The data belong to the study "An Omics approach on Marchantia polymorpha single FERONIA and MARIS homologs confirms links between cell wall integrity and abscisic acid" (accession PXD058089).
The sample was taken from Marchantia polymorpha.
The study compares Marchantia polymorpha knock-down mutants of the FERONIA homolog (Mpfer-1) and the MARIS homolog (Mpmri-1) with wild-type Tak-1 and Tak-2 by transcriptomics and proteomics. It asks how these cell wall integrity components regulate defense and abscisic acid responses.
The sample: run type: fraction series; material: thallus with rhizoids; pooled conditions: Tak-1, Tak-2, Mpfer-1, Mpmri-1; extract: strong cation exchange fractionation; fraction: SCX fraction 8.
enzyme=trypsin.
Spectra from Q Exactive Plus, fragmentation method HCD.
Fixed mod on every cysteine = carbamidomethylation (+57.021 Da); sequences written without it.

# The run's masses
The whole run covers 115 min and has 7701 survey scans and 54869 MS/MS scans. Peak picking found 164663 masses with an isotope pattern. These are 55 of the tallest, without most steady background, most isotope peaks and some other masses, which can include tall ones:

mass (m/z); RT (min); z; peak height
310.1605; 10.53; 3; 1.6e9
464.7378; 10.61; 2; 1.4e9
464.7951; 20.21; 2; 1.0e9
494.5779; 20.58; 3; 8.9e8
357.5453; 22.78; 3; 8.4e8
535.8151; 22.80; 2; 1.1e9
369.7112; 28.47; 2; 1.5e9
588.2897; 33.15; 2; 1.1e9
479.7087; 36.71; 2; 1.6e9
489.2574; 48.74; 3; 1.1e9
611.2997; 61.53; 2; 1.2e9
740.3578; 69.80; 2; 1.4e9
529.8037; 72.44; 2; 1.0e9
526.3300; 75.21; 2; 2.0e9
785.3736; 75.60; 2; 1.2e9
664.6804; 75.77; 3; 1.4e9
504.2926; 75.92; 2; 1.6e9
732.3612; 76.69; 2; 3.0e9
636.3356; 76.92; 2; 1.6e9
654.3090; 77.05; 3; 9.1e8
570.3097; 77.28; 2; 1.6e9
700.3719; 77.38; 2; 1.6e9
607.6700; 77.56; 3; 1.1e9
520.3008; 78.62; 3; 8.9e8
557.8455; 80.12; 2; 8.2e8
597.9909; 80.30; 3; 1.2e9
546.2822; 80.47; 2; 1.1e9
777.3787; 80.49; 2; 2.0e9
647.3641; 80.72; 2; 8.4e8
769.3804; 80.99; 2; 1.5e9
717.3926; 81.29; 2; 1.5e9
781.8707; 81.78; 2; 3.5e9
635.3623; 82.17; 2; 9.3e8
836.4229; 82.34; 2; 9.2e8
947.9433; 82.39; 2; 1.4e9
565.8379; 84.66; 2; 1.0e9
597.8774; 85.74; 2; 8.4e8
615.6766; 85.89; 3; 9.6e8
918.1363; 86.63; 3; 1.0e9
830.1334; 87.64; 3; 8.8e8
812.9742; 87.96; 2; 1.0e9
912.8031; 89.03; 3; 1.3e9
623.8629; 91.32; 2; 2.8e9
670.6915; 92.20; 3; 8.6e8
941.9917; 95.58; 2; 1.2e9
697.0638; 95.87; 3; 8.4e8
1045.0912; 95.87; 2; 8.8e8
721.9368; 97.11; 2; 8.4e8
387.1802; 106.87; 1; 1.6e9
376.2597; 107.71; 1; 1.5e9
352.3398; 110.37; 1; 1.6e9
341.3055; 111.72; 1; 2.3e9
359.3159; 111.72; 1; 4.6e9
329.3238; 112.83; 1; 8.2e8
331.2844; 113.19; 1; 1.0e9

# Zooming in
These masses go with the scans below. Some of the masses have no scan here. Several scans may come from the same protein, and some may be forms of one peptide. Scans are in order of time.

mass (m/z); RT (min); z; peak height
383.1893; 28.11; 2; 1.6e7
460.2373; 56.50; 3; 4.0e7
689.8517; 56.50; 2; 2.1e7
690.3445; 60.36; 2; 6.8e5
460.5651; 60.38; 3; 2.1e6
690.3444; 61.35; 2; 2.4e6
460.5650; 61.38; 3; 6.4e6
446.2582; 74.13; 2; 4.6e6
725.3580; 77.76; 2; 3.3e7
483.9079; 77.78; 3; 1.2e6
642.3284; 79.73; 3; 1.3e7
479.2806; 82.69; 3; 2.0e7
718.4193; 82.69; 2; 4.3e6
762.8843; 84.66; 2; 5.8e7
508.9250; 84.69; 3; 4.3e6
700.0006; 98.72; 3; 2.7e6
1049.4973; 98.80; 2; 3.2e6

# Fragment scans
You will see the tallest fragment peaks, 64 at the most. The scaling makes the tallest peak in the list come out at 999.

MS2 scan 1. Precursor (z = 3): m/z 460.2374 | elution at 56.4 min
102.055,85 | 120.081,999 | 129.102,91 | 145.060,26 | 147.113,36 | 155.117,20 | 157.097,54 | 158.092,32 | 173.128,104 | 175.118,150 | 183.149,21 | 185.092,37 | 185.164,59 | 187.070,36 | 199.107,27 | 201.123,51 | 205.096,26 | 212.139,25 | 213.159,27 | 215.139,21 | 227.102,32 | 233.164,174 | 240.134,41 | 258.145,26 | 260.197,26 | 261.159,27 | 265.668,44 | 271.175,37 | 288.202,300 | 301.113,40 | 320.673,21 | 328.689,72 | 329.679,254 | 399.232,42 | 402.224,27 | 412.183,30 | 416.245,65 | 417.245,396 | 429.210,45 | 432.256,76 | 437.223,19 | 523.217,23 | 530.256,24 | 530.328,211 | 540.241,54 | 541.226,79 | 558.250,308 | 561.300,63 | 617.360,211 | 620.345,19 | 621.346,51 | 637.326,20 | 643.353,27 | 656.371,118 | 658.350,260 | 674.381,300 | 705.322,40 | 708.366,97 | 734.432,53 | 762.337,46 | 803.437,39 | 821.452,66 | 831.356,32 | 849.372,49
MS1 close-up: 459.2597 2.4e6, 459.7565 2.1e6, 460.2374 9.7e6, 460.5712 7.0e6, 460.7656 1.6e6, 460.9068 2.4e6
Annotation: y(1) 175.118, y(2) 288.202, y(3) 417.245, y(4) 530.328, y(4)^2 265.668, y(5) 617.360, y(6) 674.381, y(7) 821.452, b(2) 258.145, b(4) 429.210, b(5) 558.250, b(6) 705.322, b(7) 762.337, b(8) 849.372, y(1)-NH3 158.092, y(2)-NH3 271.175, y(3)-H2O 399.232, y(6)-H2O 656.371, y(6)-H2O^2 328.689, y(7)-H2O 803.437, y(7)-H2O^2 402.224, b(2)-H2O 240.134, b(4)-NH3 412.183, b(5)-H2O 540.241, b(5)-NH3 541.226, b(8)-H2O 831.356, a(5) 530.256, internal GS 145.060, internal SL-CO 173.128, internal GE 187.070, internal SL 201.123, internal FG 205.096, internal ENG 301.113, imm. E 102.055, imm. F 120.081
Leading candidate: KENGEFGSLELR
Reliability: 0.99
Source protein: Glycosyltransferase (AXG93_2415s1120, A0A176VVU5)

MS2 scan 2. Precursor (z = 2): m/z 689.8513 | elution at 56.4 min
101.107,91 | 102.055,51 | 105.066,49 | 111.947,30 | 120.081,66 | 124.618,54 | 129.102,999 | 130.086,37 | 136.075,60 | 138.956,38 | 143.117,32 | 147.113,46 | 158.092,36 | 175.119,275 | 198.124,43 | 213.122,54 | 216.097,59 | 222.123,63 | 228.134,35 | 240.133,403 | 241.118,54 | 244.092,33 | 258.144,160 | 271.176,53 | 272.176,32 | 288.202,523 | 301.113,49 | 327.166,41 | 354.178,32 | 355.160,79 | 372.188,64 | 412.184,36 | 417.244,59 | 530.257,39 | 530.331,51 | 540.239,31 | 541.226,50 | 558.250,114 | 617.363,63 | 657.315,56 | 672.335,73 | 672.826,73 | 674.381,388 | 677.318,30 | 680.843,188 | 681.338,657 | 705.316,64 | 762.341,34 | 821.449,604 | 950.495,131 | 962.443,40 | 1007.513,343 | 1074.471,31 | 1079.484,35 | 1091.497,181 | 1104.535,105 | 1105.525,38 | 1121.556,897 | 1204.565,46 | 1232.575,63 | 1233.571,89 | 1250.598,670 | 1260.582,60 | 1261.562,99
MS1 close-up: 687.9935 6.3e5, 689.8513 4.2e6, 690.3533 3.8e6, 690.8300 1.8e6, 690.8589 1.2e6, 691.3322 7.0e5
Same neutral mass as scan 1, at another charge and at about the same time. Recurring here: scan 1's b(7), y(1), y(2), y(3), y(4), y(5), y(6) and y(7).
Annotation: y(1) 175.119, y(2) 288.202, y(3) 417.244, y(4) 530.331, y(5) 617.363, y(6) 674.381, y(7) 821.449, y(8) 950.495, y(9) 1007.513, y(10) 1121.556, y(11) 1250.598, b(2) 258.144, b(3) 372.188, b(5) 558.250, b(6) 705.316, b(7) 762.341, b(10) 1091.497, y(1)-NH3 158.092, y(2)-NH3 271.176, y(10)-NH3 1104.535, y(11)-NH3 1233.571, b(2)-H2O 240.133, b(2)-NH3 241.118, b(3)-H2O 354.178, b(3)-NH3 355.160, b(4)-NH3 412.184, b(5)-H2O 540.239, b(5)-NH3 541.226, b(10)-NH3 1074.471, a(1) 101.107, a(5) 530.257, parent-H2O^2 680.843, parent-NH3^2 681.338, internal EN-CO 216.097, internal EN 244.092, internal ENG 301.113, imm. E 102.055, imm. F 120.081
Leading candidate: KENGEFGSLELR
Reliability: 0.99
Source protein: Glycosyltransferase (AXG93_2415s1120, A0A176VVU5)

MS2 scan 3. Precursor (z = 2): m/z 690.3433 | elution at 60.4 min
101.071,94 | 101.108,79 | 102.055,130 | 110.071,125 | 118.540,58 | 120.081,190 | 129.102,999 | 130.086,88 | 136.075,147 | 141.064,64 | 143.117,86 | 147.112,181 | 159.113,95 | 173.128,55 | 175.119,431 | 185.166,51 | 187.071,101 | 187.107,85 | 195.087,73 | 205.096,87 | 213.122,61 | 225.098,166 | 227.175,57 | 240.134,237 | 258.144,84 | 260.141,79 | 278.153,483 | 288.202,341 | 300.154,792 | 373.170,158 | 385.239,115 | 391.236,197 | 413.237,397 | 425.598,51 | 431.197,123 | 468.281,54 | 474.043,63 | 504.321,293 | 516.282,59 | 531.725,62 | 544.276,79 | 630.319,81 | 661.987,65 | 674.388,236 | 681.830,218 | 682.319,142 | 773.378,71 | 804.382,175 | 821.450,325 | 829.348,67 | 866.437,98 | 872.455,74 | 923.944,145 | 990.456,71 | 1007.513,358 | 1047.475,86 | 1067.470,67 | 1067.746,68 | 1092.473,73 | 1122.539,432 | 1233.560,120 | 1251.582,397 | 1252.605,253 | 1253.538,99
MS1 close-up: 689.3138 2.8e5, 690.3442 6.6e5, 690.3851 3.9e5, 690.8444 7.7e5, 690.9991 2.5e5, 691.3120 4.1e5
Compared with scan 1, this peptide measures about 0.98 Da heavier. Shared peaks include scan 1's b(2), y(1), y(2), y(6) and y(7).
Annotation: y(1) 175.119, y(2) 288.202, y(6) 674.388, y(7) 821.450, y(9) 1007.513, y(10) 1122.539, y(11) 1251.582, b(2) 258.144, b(3) 373.170, b(10) 1092.473, b(2)-H2O 240.134, a(1) 101.108, parent-NH3^2 681.830, imm. E 102.055, imm. F 120.081
Leading candidate: KEN[Deamidated]GEFGSLELR
Reliability: 0.99
Source protein: Glycosyltransferase (AXG93_2415s1120, A0A176VVU5)

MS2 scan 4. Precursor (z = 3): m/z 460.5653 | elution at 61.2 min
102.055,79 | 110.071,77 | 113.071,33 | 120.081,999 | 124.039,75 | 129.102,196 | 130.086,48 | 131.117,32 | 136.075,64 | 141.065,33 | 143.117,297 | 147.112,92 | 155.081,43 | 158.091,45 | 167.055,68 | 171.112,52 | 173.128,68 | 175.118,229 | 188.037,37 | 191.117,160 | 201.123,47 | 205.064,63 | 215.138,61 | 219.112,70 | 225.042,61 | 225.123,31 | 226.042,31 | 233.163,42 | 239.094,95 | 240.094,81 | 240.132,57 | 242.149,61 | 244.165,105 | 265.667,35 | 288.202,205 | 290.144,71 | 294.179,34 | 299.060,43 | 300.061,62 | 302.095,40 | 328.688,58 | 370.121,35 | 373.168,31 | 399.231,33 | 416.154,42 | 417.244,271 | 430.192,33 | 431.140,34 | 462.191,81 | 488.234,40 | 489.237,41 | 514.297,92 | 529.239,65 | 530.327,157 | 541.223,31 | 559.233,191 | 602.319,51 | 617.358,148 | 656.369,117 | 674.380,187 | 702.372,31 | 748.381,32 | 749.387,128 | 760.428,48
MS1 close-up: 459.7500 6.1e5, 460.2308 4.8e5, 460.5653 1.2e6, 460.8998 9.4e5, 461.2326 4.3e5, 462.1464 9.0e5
The same neutral mass as scan 3, in a different charge state. Recurring here: scan 3's b(3), y(1), y(2) and y(6).
Annotation: y(1) 175.118, y(2) 288.202, y(3) 417.244, y(4) 530.327, y(4)^2 265.667, y(5) 617.358, y(6) 674.380, b(3) 373.168, b(4) 430.192, b(5) 559.233, y(1)-NH3 158.091, y(3)-H2O 399.231, y(6)-H2O 656.369, y(6)-H2O^2 328.688, b(2)-H2O 240.132, b(5)-H2O 541.223, internal SL-CO 173.128, internal SL 201.123, internal EN[Deamidated]G 302.095, internal EN[Deamidated]GE 431.140, imm. E 102.055, imm. F 120.081
Leading candidate: KEN[Deamidated]GEFGSLELR
Reliability: 0.98
Source protein: Glycosyltransferase (AXG93_2415s1120, A0A176VVU5)

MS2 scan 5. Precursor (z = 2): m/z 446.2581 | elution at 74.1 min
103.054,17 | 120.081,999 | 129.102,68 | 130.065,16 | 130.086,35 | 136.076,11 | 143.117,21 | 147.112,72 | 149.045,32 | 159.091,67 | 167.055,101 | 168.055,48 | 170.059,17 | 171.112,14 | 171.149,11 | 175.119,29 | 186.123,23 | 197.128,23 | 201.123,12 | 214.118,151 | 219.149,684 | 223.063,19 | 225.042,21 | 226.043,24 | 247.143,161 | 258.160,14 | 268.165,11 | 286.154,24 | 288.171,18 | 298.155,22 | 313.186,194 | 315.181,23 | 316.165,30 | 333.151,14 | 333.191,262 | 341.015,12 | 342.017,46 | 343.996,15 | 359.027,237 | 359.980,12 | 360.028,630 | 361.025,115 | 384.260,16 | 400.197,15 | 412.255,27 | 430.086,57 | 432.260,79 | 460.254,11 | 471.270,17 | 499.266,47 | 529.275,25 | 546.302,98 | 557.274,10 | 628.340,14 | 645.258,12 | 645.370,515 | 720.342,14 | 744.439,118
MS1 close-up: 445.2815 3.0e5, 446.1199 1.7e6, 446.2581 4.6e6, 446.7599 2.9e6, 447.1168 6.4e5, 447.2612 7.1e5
Annotation: y(1) 147.112, y(2) 333.191, y(3) 432.260, y(4) 546.302, y(5) 645.370, y(6) 744.439, b(2) 247.143, b(4) 460.254, y(1)-H2O 129.102, y(1)-NH3 130.086, y(2)-H2O 315.181, y(2)-NH3 316.165, y(4)-NH3 529.275, y(5)-NH3 628.340, a(2) 219.149, internal VN-CO 186.123, internal VN 214.118, internal VW-CO 258.160, internal VW 286.154, internal VVN 313.186, internal NVW 400.197, internal VVNV 412.255, internal VNVW 499.266, imm. F 120.081, imm. W 159.091
Leading candidate: FVVNVWK
Reliability: 0.99
Source protein: Glycosyltransferase (AXG93_2415s1120, A0A176VVU5)

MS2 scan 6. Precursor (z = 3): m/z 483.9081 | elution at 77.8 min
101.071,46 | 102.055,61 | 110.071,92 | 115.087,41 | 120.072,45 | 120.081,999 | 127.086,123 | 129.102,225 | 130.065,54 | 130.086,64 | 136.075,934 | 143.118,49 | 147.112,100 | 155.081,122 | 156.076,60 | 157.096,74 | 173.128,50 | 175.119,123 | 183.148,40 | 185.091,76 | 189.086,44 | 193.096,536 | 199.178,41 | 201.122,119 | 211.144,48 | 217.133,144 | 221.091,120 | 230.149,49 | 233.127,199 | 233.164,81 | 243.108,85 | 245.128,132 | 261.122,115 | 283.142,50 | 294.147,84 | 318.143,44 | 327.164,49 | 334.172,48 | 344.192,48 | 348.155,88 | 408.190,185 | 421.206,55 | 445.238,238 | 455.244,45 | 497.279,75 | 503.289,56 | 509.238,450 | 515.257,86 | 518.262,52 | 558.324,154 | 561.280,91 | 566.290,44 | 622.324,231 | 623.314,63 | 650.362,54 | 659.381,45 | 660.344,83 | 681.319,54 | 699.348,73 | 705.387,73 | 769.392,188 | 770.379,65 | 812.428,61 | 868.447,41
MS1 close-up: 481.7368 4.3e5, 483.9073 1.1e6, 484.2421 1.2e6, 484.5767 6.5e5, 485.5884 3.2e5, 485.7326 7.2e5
Annotation: y(1) 147.112, y(2) 294.147, y(3) 408.190, y(4) 509.238, y(5) 622.324, y(6) 769.392, y(8)^2 515.257, b(2) 221.091, b(3) 334.172, b(4) 421.206, b(5) 518.262, b(6) 681.319, y(1)-H2O 129.102, y(1)-NH3 130.086, y(2)-CH4SO 230.149, y(3)-CH4SO 344.192, y(4)-CH4SO 445.238, y(5)-CH4SO 558.324, y(6)-CH4SO 705.387, y(7)-CH4SO 868.447, a(2) 193.096, internal SP-CO 157.096, internal IS-CO 173.128, internal SP 185.091, internal IS 201.122, internal PY-CO 233.127, internal PY 261.122, internal SPY 348.155, imm. F 120.081, imm. Y 136.075
Leading candidate: GYISPYFITNM[Oxidation]K
Reliability: 0.99
Source protein: Uncharacterized protein (AXG93_2619s1100, A0A176VMT4)

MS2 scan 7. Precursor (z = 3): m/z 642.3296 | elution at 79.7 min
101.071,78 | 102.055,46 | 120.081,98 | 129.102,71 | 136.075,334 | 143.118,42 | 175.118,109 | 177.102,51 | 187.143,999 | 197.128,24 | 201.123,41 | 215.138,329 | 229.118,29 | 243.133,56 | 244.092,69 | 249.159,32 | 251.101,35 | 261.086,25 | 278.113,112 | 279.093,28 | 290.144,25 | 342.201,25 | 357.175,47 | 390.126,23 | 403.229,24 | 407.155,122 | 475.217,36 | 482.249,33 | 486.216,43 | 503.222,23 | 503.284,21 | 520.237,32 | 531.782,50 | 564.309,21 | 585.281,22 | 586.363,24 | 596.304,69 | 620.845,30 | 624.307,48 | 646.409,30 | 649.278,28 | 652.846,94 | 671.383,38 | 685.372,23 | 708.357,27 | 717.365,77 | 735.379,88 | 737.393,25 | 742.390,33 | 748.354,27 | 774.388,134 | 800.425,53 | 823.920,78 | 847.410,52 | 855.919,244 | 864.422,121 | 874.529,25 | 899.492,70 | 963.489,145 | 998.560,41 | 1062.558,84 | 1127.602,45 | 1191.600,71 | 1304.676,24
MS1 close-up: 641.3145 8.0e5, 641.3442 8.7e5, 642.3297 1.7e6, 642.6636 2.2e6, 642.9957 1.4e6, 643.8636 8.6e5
Annotation: y(1) 175.118, y(2) 290.144, y(3) 403.229, y(6) 735.379, y(7) 864.422, y(8) 963.489, y(8)^2 482.249, y(9) 1062.558, y(9)^2 531.782, y(10) 1191.600, y(10)^2 596.304, y(11) 1304.676, y(11)^2 652.846, y(12)^2 717.365, y(13)^2 774.388, y(14)^2 855.919, b(2) 215.138, y(6)-CH4SO 671.383, y(7)-CH4SO 800.425, y(8)-CH4SO 899.492, y(9)-CH4SO 998.560, y(10)-CH4SO 1127.602, y(10)-CH4SO^2 564.309, y(11)-CH4SO^2 620.845, y(12)-CH4SO^2 685.372, y(12)-H2O^2 708.357, y(13)-CH4SO^2 742.390, y(14)-CH4SO^2 823.920, b(2)-H2O 197.128, b(4)-NH3 475.217, a(2) 187.143, internal EV-CO 201.123, internal EV 229.118, internal EL 243.133, internal NE 244.092, internal YN 278.113, internal LEV 342.201, internal NEL 357.175, internal YNE 407.155, internal NELE 486.216, internal LYNE 520.237, imm. E 102.055, imm. Y 136.075
Leading candidate: TLYNELEVVEGM[Oxidation]KLDR
Reliability: 0.99
Source protein: Uncharacterized protein (AXG93_2619s1100, A0A176VMT4)

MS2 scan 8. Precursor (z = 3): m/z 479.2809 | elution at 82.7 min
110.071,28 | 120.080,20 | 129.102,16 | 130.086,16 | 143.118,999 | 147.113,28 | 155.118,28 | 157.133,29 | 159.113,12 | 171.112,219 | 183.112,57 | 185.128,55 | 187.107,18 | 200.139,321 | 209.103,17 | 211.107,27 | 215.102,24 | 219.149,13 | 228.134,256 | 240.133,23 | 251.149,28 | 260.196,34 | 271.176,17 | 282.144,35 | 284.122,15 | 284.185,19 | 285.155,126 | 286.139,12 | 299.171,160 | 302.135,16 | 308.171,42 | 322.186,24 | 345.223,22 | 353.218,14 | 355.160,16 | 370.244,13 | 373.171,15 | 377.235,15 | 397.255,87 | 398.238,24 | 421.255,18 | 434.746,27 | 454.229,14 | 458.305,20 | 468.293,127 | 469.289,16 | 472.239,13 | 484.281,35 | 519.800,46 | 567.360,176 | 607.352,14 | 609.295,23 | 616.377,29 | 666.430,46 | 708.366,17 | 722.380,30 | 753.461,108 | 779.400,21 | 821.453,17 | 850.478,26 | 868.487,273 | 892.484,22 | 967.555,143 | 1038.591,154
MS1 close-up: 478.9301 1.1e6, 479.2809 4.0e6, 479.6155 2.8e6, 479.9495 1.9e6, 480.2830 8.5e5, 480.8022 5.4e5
Annotation: y(1) 147.113, y(2) 260.196, y(3) 397.255, y(4) 468.293, y(5) 567.360, y(5)^2 284.185, y(6) 666.430, y(7) 753.461, y(7)^2 377.235, y(8) 868.487, y(8)^2 434.746, y(9) 967.555, y(9)^2 484.281, y(10) 1038.591, y(10)^2 519.800, b(2) 171.112, b(3) 285.155, b(4) 398.238, y(1)-H2O 129.102, y(1)-NH3 130.086, y(8)-H2O 850.478, a(2) 143.118, a(4) 370.244, internal LA-CO 157.133, internal SV-CO 159.113, internal LA 185.128, internal SV 187.107, internal IN-CO 200.139, internal AH 209.103, internal VD 215.102, internal IN 228.134, internal HL 251.149, internal VDS-H2O 284.122, internal AVD 286.139, internal NLA 299.171, internal VDS 302.135, internal VAH 308.171, internal AHL 322.186, internal AVDS 373.171, internal VAHL 421.255, imm. H 110.071
Leading candidate: GINLAVDSVVAHLK
Reliability: 0.99
Source protein: Uncharacterized protein (AXG93_2619s1100, A0A176VMT4)

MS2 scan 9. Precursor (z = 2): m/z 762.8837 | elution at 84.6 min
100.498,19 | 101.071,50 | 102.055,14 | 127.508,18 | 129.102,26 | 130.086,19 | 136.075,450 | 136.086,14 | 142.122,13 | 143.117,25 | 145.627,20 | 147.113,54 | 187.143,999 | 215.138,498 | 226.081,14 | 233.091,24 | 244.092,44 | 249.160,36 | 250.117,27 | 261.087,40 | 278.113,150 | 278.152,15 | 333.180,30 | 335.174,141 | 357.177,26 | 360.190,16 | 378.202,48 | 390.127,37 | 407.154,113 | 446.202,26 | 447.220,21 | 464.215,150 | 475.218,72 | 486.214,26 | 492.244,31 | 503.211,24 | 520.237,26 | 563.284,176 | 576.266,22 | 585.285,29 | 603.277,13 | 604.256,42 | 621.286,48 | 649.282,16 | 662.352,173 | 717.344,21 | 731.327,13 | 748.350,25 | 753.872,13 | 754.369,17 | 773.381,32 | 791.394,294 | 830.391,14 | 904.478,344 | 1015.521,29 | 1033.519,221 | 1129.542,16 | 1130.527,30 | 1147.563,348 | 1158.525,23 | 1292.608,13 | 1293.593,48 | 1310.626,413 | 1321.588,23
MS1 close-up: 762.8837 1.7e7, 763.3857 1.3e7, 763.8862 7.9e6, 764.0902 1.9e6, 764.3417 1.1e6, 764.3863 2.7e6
Against scan 7, the neutral mass is about 400.21 Da lighter. Shared peaks include scan 7's b(2). Moved by the same mass: scan 7's y(6) to 335.174 (y(3) here), y(7) to 464.215 (y(4) here), y(8) to 563.284 (y(5) here), y(9) to 662.352 (y(6) here), y(10) to 791.394 (y(7) here).
Annotation: y(1) 147.113, y(2) 278.152, y(3) 335.174, y(4) 464.215, y(5) 563.284, y(6) 662.352, y(7) 791.394, y(8) 904.478, y(9) 1033.519, y(10) 1147.563, y(11) 1310.626, b(2) 215.138, b(3) 378.202, b(4) 492.244, b(5) 621.286, y(1)-H2O 129.102, y(1)-NH3 130.086, y(4)-H2O 446.202, y(7)-H2O 773.381, y(10)-H2O 1129.542, y(10)-NH3 1130.527, y(11)-H2O 1292.608, y(11)-NH3 1293.593, b(3)-H2O 360.190, b(4)-NH3 475.218, b(5)-H2O 603.277, b(5)-NH3 604.256, b(6)-NH3 717.344, a(2) 187.143, parent-H2O^2 753.872, parent-NH3^2 754.369, internal NE-H2O 226.081, internal NE 244.092, internal YN-CO 250.117, internal YN 278.113, internal NEL 357.177, internal YNE 407.154, internal NELE 486.214, internal LYNE 520.237, imm. E 102.055, imm. Y 136.075
Leading candidate: TLYNELEVVEGMK
Reliability: 0.99
Source protein: Uncharacterized protein (AXG93_2619s1100, A0A176VMT4)

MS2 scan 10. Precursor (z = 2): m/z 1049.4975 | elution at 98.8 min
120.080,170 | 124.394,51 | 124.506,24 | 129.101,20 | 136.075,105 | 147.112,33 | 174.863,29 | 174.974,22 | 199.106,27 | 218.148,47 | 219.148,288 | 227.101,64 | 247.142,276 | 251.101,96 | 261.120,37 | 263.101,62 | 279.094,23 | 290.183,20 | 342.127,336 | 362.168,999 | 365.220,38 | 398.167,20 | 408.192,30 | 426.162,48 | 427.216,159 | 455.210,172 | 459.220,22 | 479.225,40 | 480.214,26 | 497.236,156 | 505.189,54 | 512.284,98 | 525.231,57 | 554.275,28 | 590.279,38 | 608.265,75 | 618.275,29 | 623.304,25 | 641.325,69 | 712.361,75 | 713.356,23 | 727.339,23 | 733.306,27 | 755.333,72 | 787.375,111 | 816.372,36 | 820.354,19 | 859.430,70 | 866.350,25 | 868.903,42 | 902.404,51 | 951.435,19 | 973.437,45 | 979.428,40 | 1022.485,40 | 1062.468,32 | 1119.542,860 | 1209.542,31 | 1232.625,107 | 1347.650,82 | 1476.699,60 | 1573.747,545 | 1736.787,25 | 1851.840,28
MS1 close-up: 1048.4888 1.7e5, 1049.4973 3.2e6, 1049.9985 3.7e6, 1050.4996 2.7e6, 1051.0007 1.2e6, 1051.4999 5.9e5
Annotation: y(1) 147.112, y(2) 218.148, y(4) 512.284, y(5) 641.325, y(6) 712.361, y(7) 859.430, y(8) 1022.485, y(9) 1119.542, y(10) 1232.625, y(11) 1347.650, y(12) 1476.699, y(13) 1573.747, y(13)^2 787.375, y(14)^2 868.903, y(15) 1851.840, b(2) 247.142, b(3) 362.168, b(4) 525.231, b(7) 866.350, b(8) 979.428, y(1)-H2O 129.101, b(6)-H2O 733.306, a(2) 219.148, a(4) 497.236, a(8) 951.435, internal PE-CO 199.106, internal PE 227.101, internal DY-CO 251.101, internal YP 261.120, internal FD 263.101, internal DY 279.094, internal PED 342.127, internal FDY 426.162, internal PEDI 455.210, internal PYFA 479.225, internal DYPE 505.189, internal PYFAE 608.265, internal PYFAEF 755.333, imm. F 120.080, imm. Y 136.075
Leading candidate: VFDYPEDIPYFAEFFAK
Reliability: 0.99
Source protein: Glycosyltransferase (AXG93_2415s1120, A0A176VVU5)

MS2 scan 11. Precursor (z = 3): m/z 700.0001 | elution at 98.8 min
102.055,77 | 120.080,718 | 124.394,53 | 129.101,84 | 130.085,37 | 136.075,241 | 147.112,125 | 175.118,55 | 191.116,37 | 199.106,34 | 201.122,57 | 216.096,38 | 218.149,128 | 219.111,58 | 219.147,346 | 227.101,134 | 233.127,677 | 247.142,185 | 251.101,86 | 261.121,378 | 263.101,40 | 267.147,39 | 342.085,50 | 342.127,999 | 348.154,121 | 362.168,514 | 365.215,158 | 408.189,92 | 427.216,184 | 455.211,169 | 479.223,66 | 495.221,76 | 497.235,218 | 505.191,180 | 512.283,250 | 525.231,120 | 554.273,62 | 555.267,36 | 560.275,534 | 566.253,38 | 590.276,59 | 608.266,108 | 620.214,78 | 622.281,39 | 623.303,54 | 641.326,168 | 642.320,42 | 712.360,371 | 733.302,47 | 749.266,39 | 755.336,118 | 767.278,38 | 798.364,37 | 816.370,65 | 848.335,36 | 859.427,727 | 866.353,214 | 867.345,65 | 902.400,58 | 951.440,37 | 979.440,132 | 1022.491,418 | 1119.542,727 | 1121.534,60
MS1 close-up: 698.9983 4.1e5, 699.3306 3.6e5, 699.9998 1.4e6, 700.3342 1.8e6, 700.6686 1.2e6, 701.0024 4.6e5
The same neutral mass as scan 10, in a different charge state and at about the same time. The peaks in common include scan 10's y(1), y(2), y(4), y(5), y(6), y(7), y(8) and y(9).
Annotation: y(1) 147.112, y(2) 218.149, y(3) 365.215, y(4) 512.283, y(5) 641.326, y(6) 712.360, y(7) 859.427, y(8) 1022.491, y(9) 1119.542, y(9)^2 560.275, b(2) 247.142, b(3) 362.168, b(4) 525.231, b(5) 622.281, b(7) 866.353, b(8) 979.440, y(1)-H2O 129.101, y(1)-NH3 130.085, y(2)-NH3 201.122, b(7)-H2O 848.335, a(2) 219.147, a(4) 497.235, a(8) 951.440, internal FA-CO 191.116, internal PE-CO 199.106, internal FA 219.111, internal PE 227.101, internal YP-CO 233.127, internal YP 261.121, internal FD 263.101, internal PED 342.127, internal FAE 348.154, internal PYF 408.189, internal PEDI 455.211, internal PYFA 479.223, internal FAEF 495.221, internal DYPE 505.191, internal PYFAE 608.266, internal PYFAEF 755.336, imm. E 102.055, imm. F 120.080, imm. Y 136.075
Leading candidate: VFDYPEDIPYFAEFFAK
Reliability: 0.99
Source protein: Glycosyltransferase (AXG93_2415s1120, A0A176VVU5)

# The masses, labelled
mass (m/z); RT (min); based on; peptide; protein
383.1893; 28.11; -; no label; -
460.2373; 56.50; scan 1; KENGEFGSLELR; Glycosyltransferase (A0A176VVU5)
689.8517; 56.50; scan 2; KENGEFGSLELR; Glycosyltransferase (A0A176VVU5)
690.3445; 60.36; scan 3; KEN[Deamidated]GEFGSLELR; Glycosyltransferase (A0A176VVU5)
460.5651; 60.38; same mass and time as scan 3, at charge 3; KEN[Deamidated]GEFGSLELR; Glycosyltransferase (A0A176VVU5)
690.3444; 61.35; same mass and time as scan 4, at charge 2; KEN[Deamidated]GEFGSLELR; Glycosyltransferase (A0A176VVU5)
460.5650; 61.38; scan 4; KEN[Deamidated]GEFGSLELR; Glycosyltransferase (A0A176VVU5)
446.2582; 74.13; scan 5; FVVNVWK; Glycosyltransferase (A0A176VVU5)
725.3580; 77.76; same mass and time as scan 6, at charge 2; GYISPYFITNM[Oxidation]K; Uncharacterized protein (A0A176VMT4)
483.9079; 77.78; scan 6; GYISPYFITNM[Oxidation]K; Uncharacterized protein (A0A176VMT4)
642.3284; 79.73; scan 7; TLYNELEVVEGM[Oxidation]KLDR; Uncharacterized protein (A0A176VMT4)
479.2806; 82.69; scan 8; GINLAVDSVVAHLK; Uncharacterized protein (A0A176VMT4)
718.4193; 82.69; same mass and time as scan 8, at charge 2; GINLAVDSVVAHLK; Uncharacterized protein (A0A176VMT4)
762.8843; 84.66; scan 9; TLYNELEVVEGMK; Uncharacterized protein (A0A176VMT4)
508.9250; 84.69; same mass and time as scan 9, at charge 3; TLYNELEVVEGMK; Uncharacterized protein (A0A176VMT4)
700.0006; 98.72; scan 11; VFDYPEDIPYFAEFFAK; Glycosyltransferase (A0A176VVU5)
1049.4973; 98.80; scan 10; VFDYPEDIPYFAEFFAK; Glycosyltransferase (A0A176VVU5)

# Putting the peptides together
- Scans 1, 2, 3, 4, 5, 10 and 11: 3 peptides of Glycosyltransferase (AXG93_2415s1120, A0A176VVU5). These scans cover residues 64-75, 186-202 and 402-408 of its 483 residues.
- Scans 6, 7, 8 and 9: 4 peptides of Uncharacterized protein (AXG93_2619s1100, A0A176VMT4). These scans cover residues 152-165 and 215-242 of its 600 residues.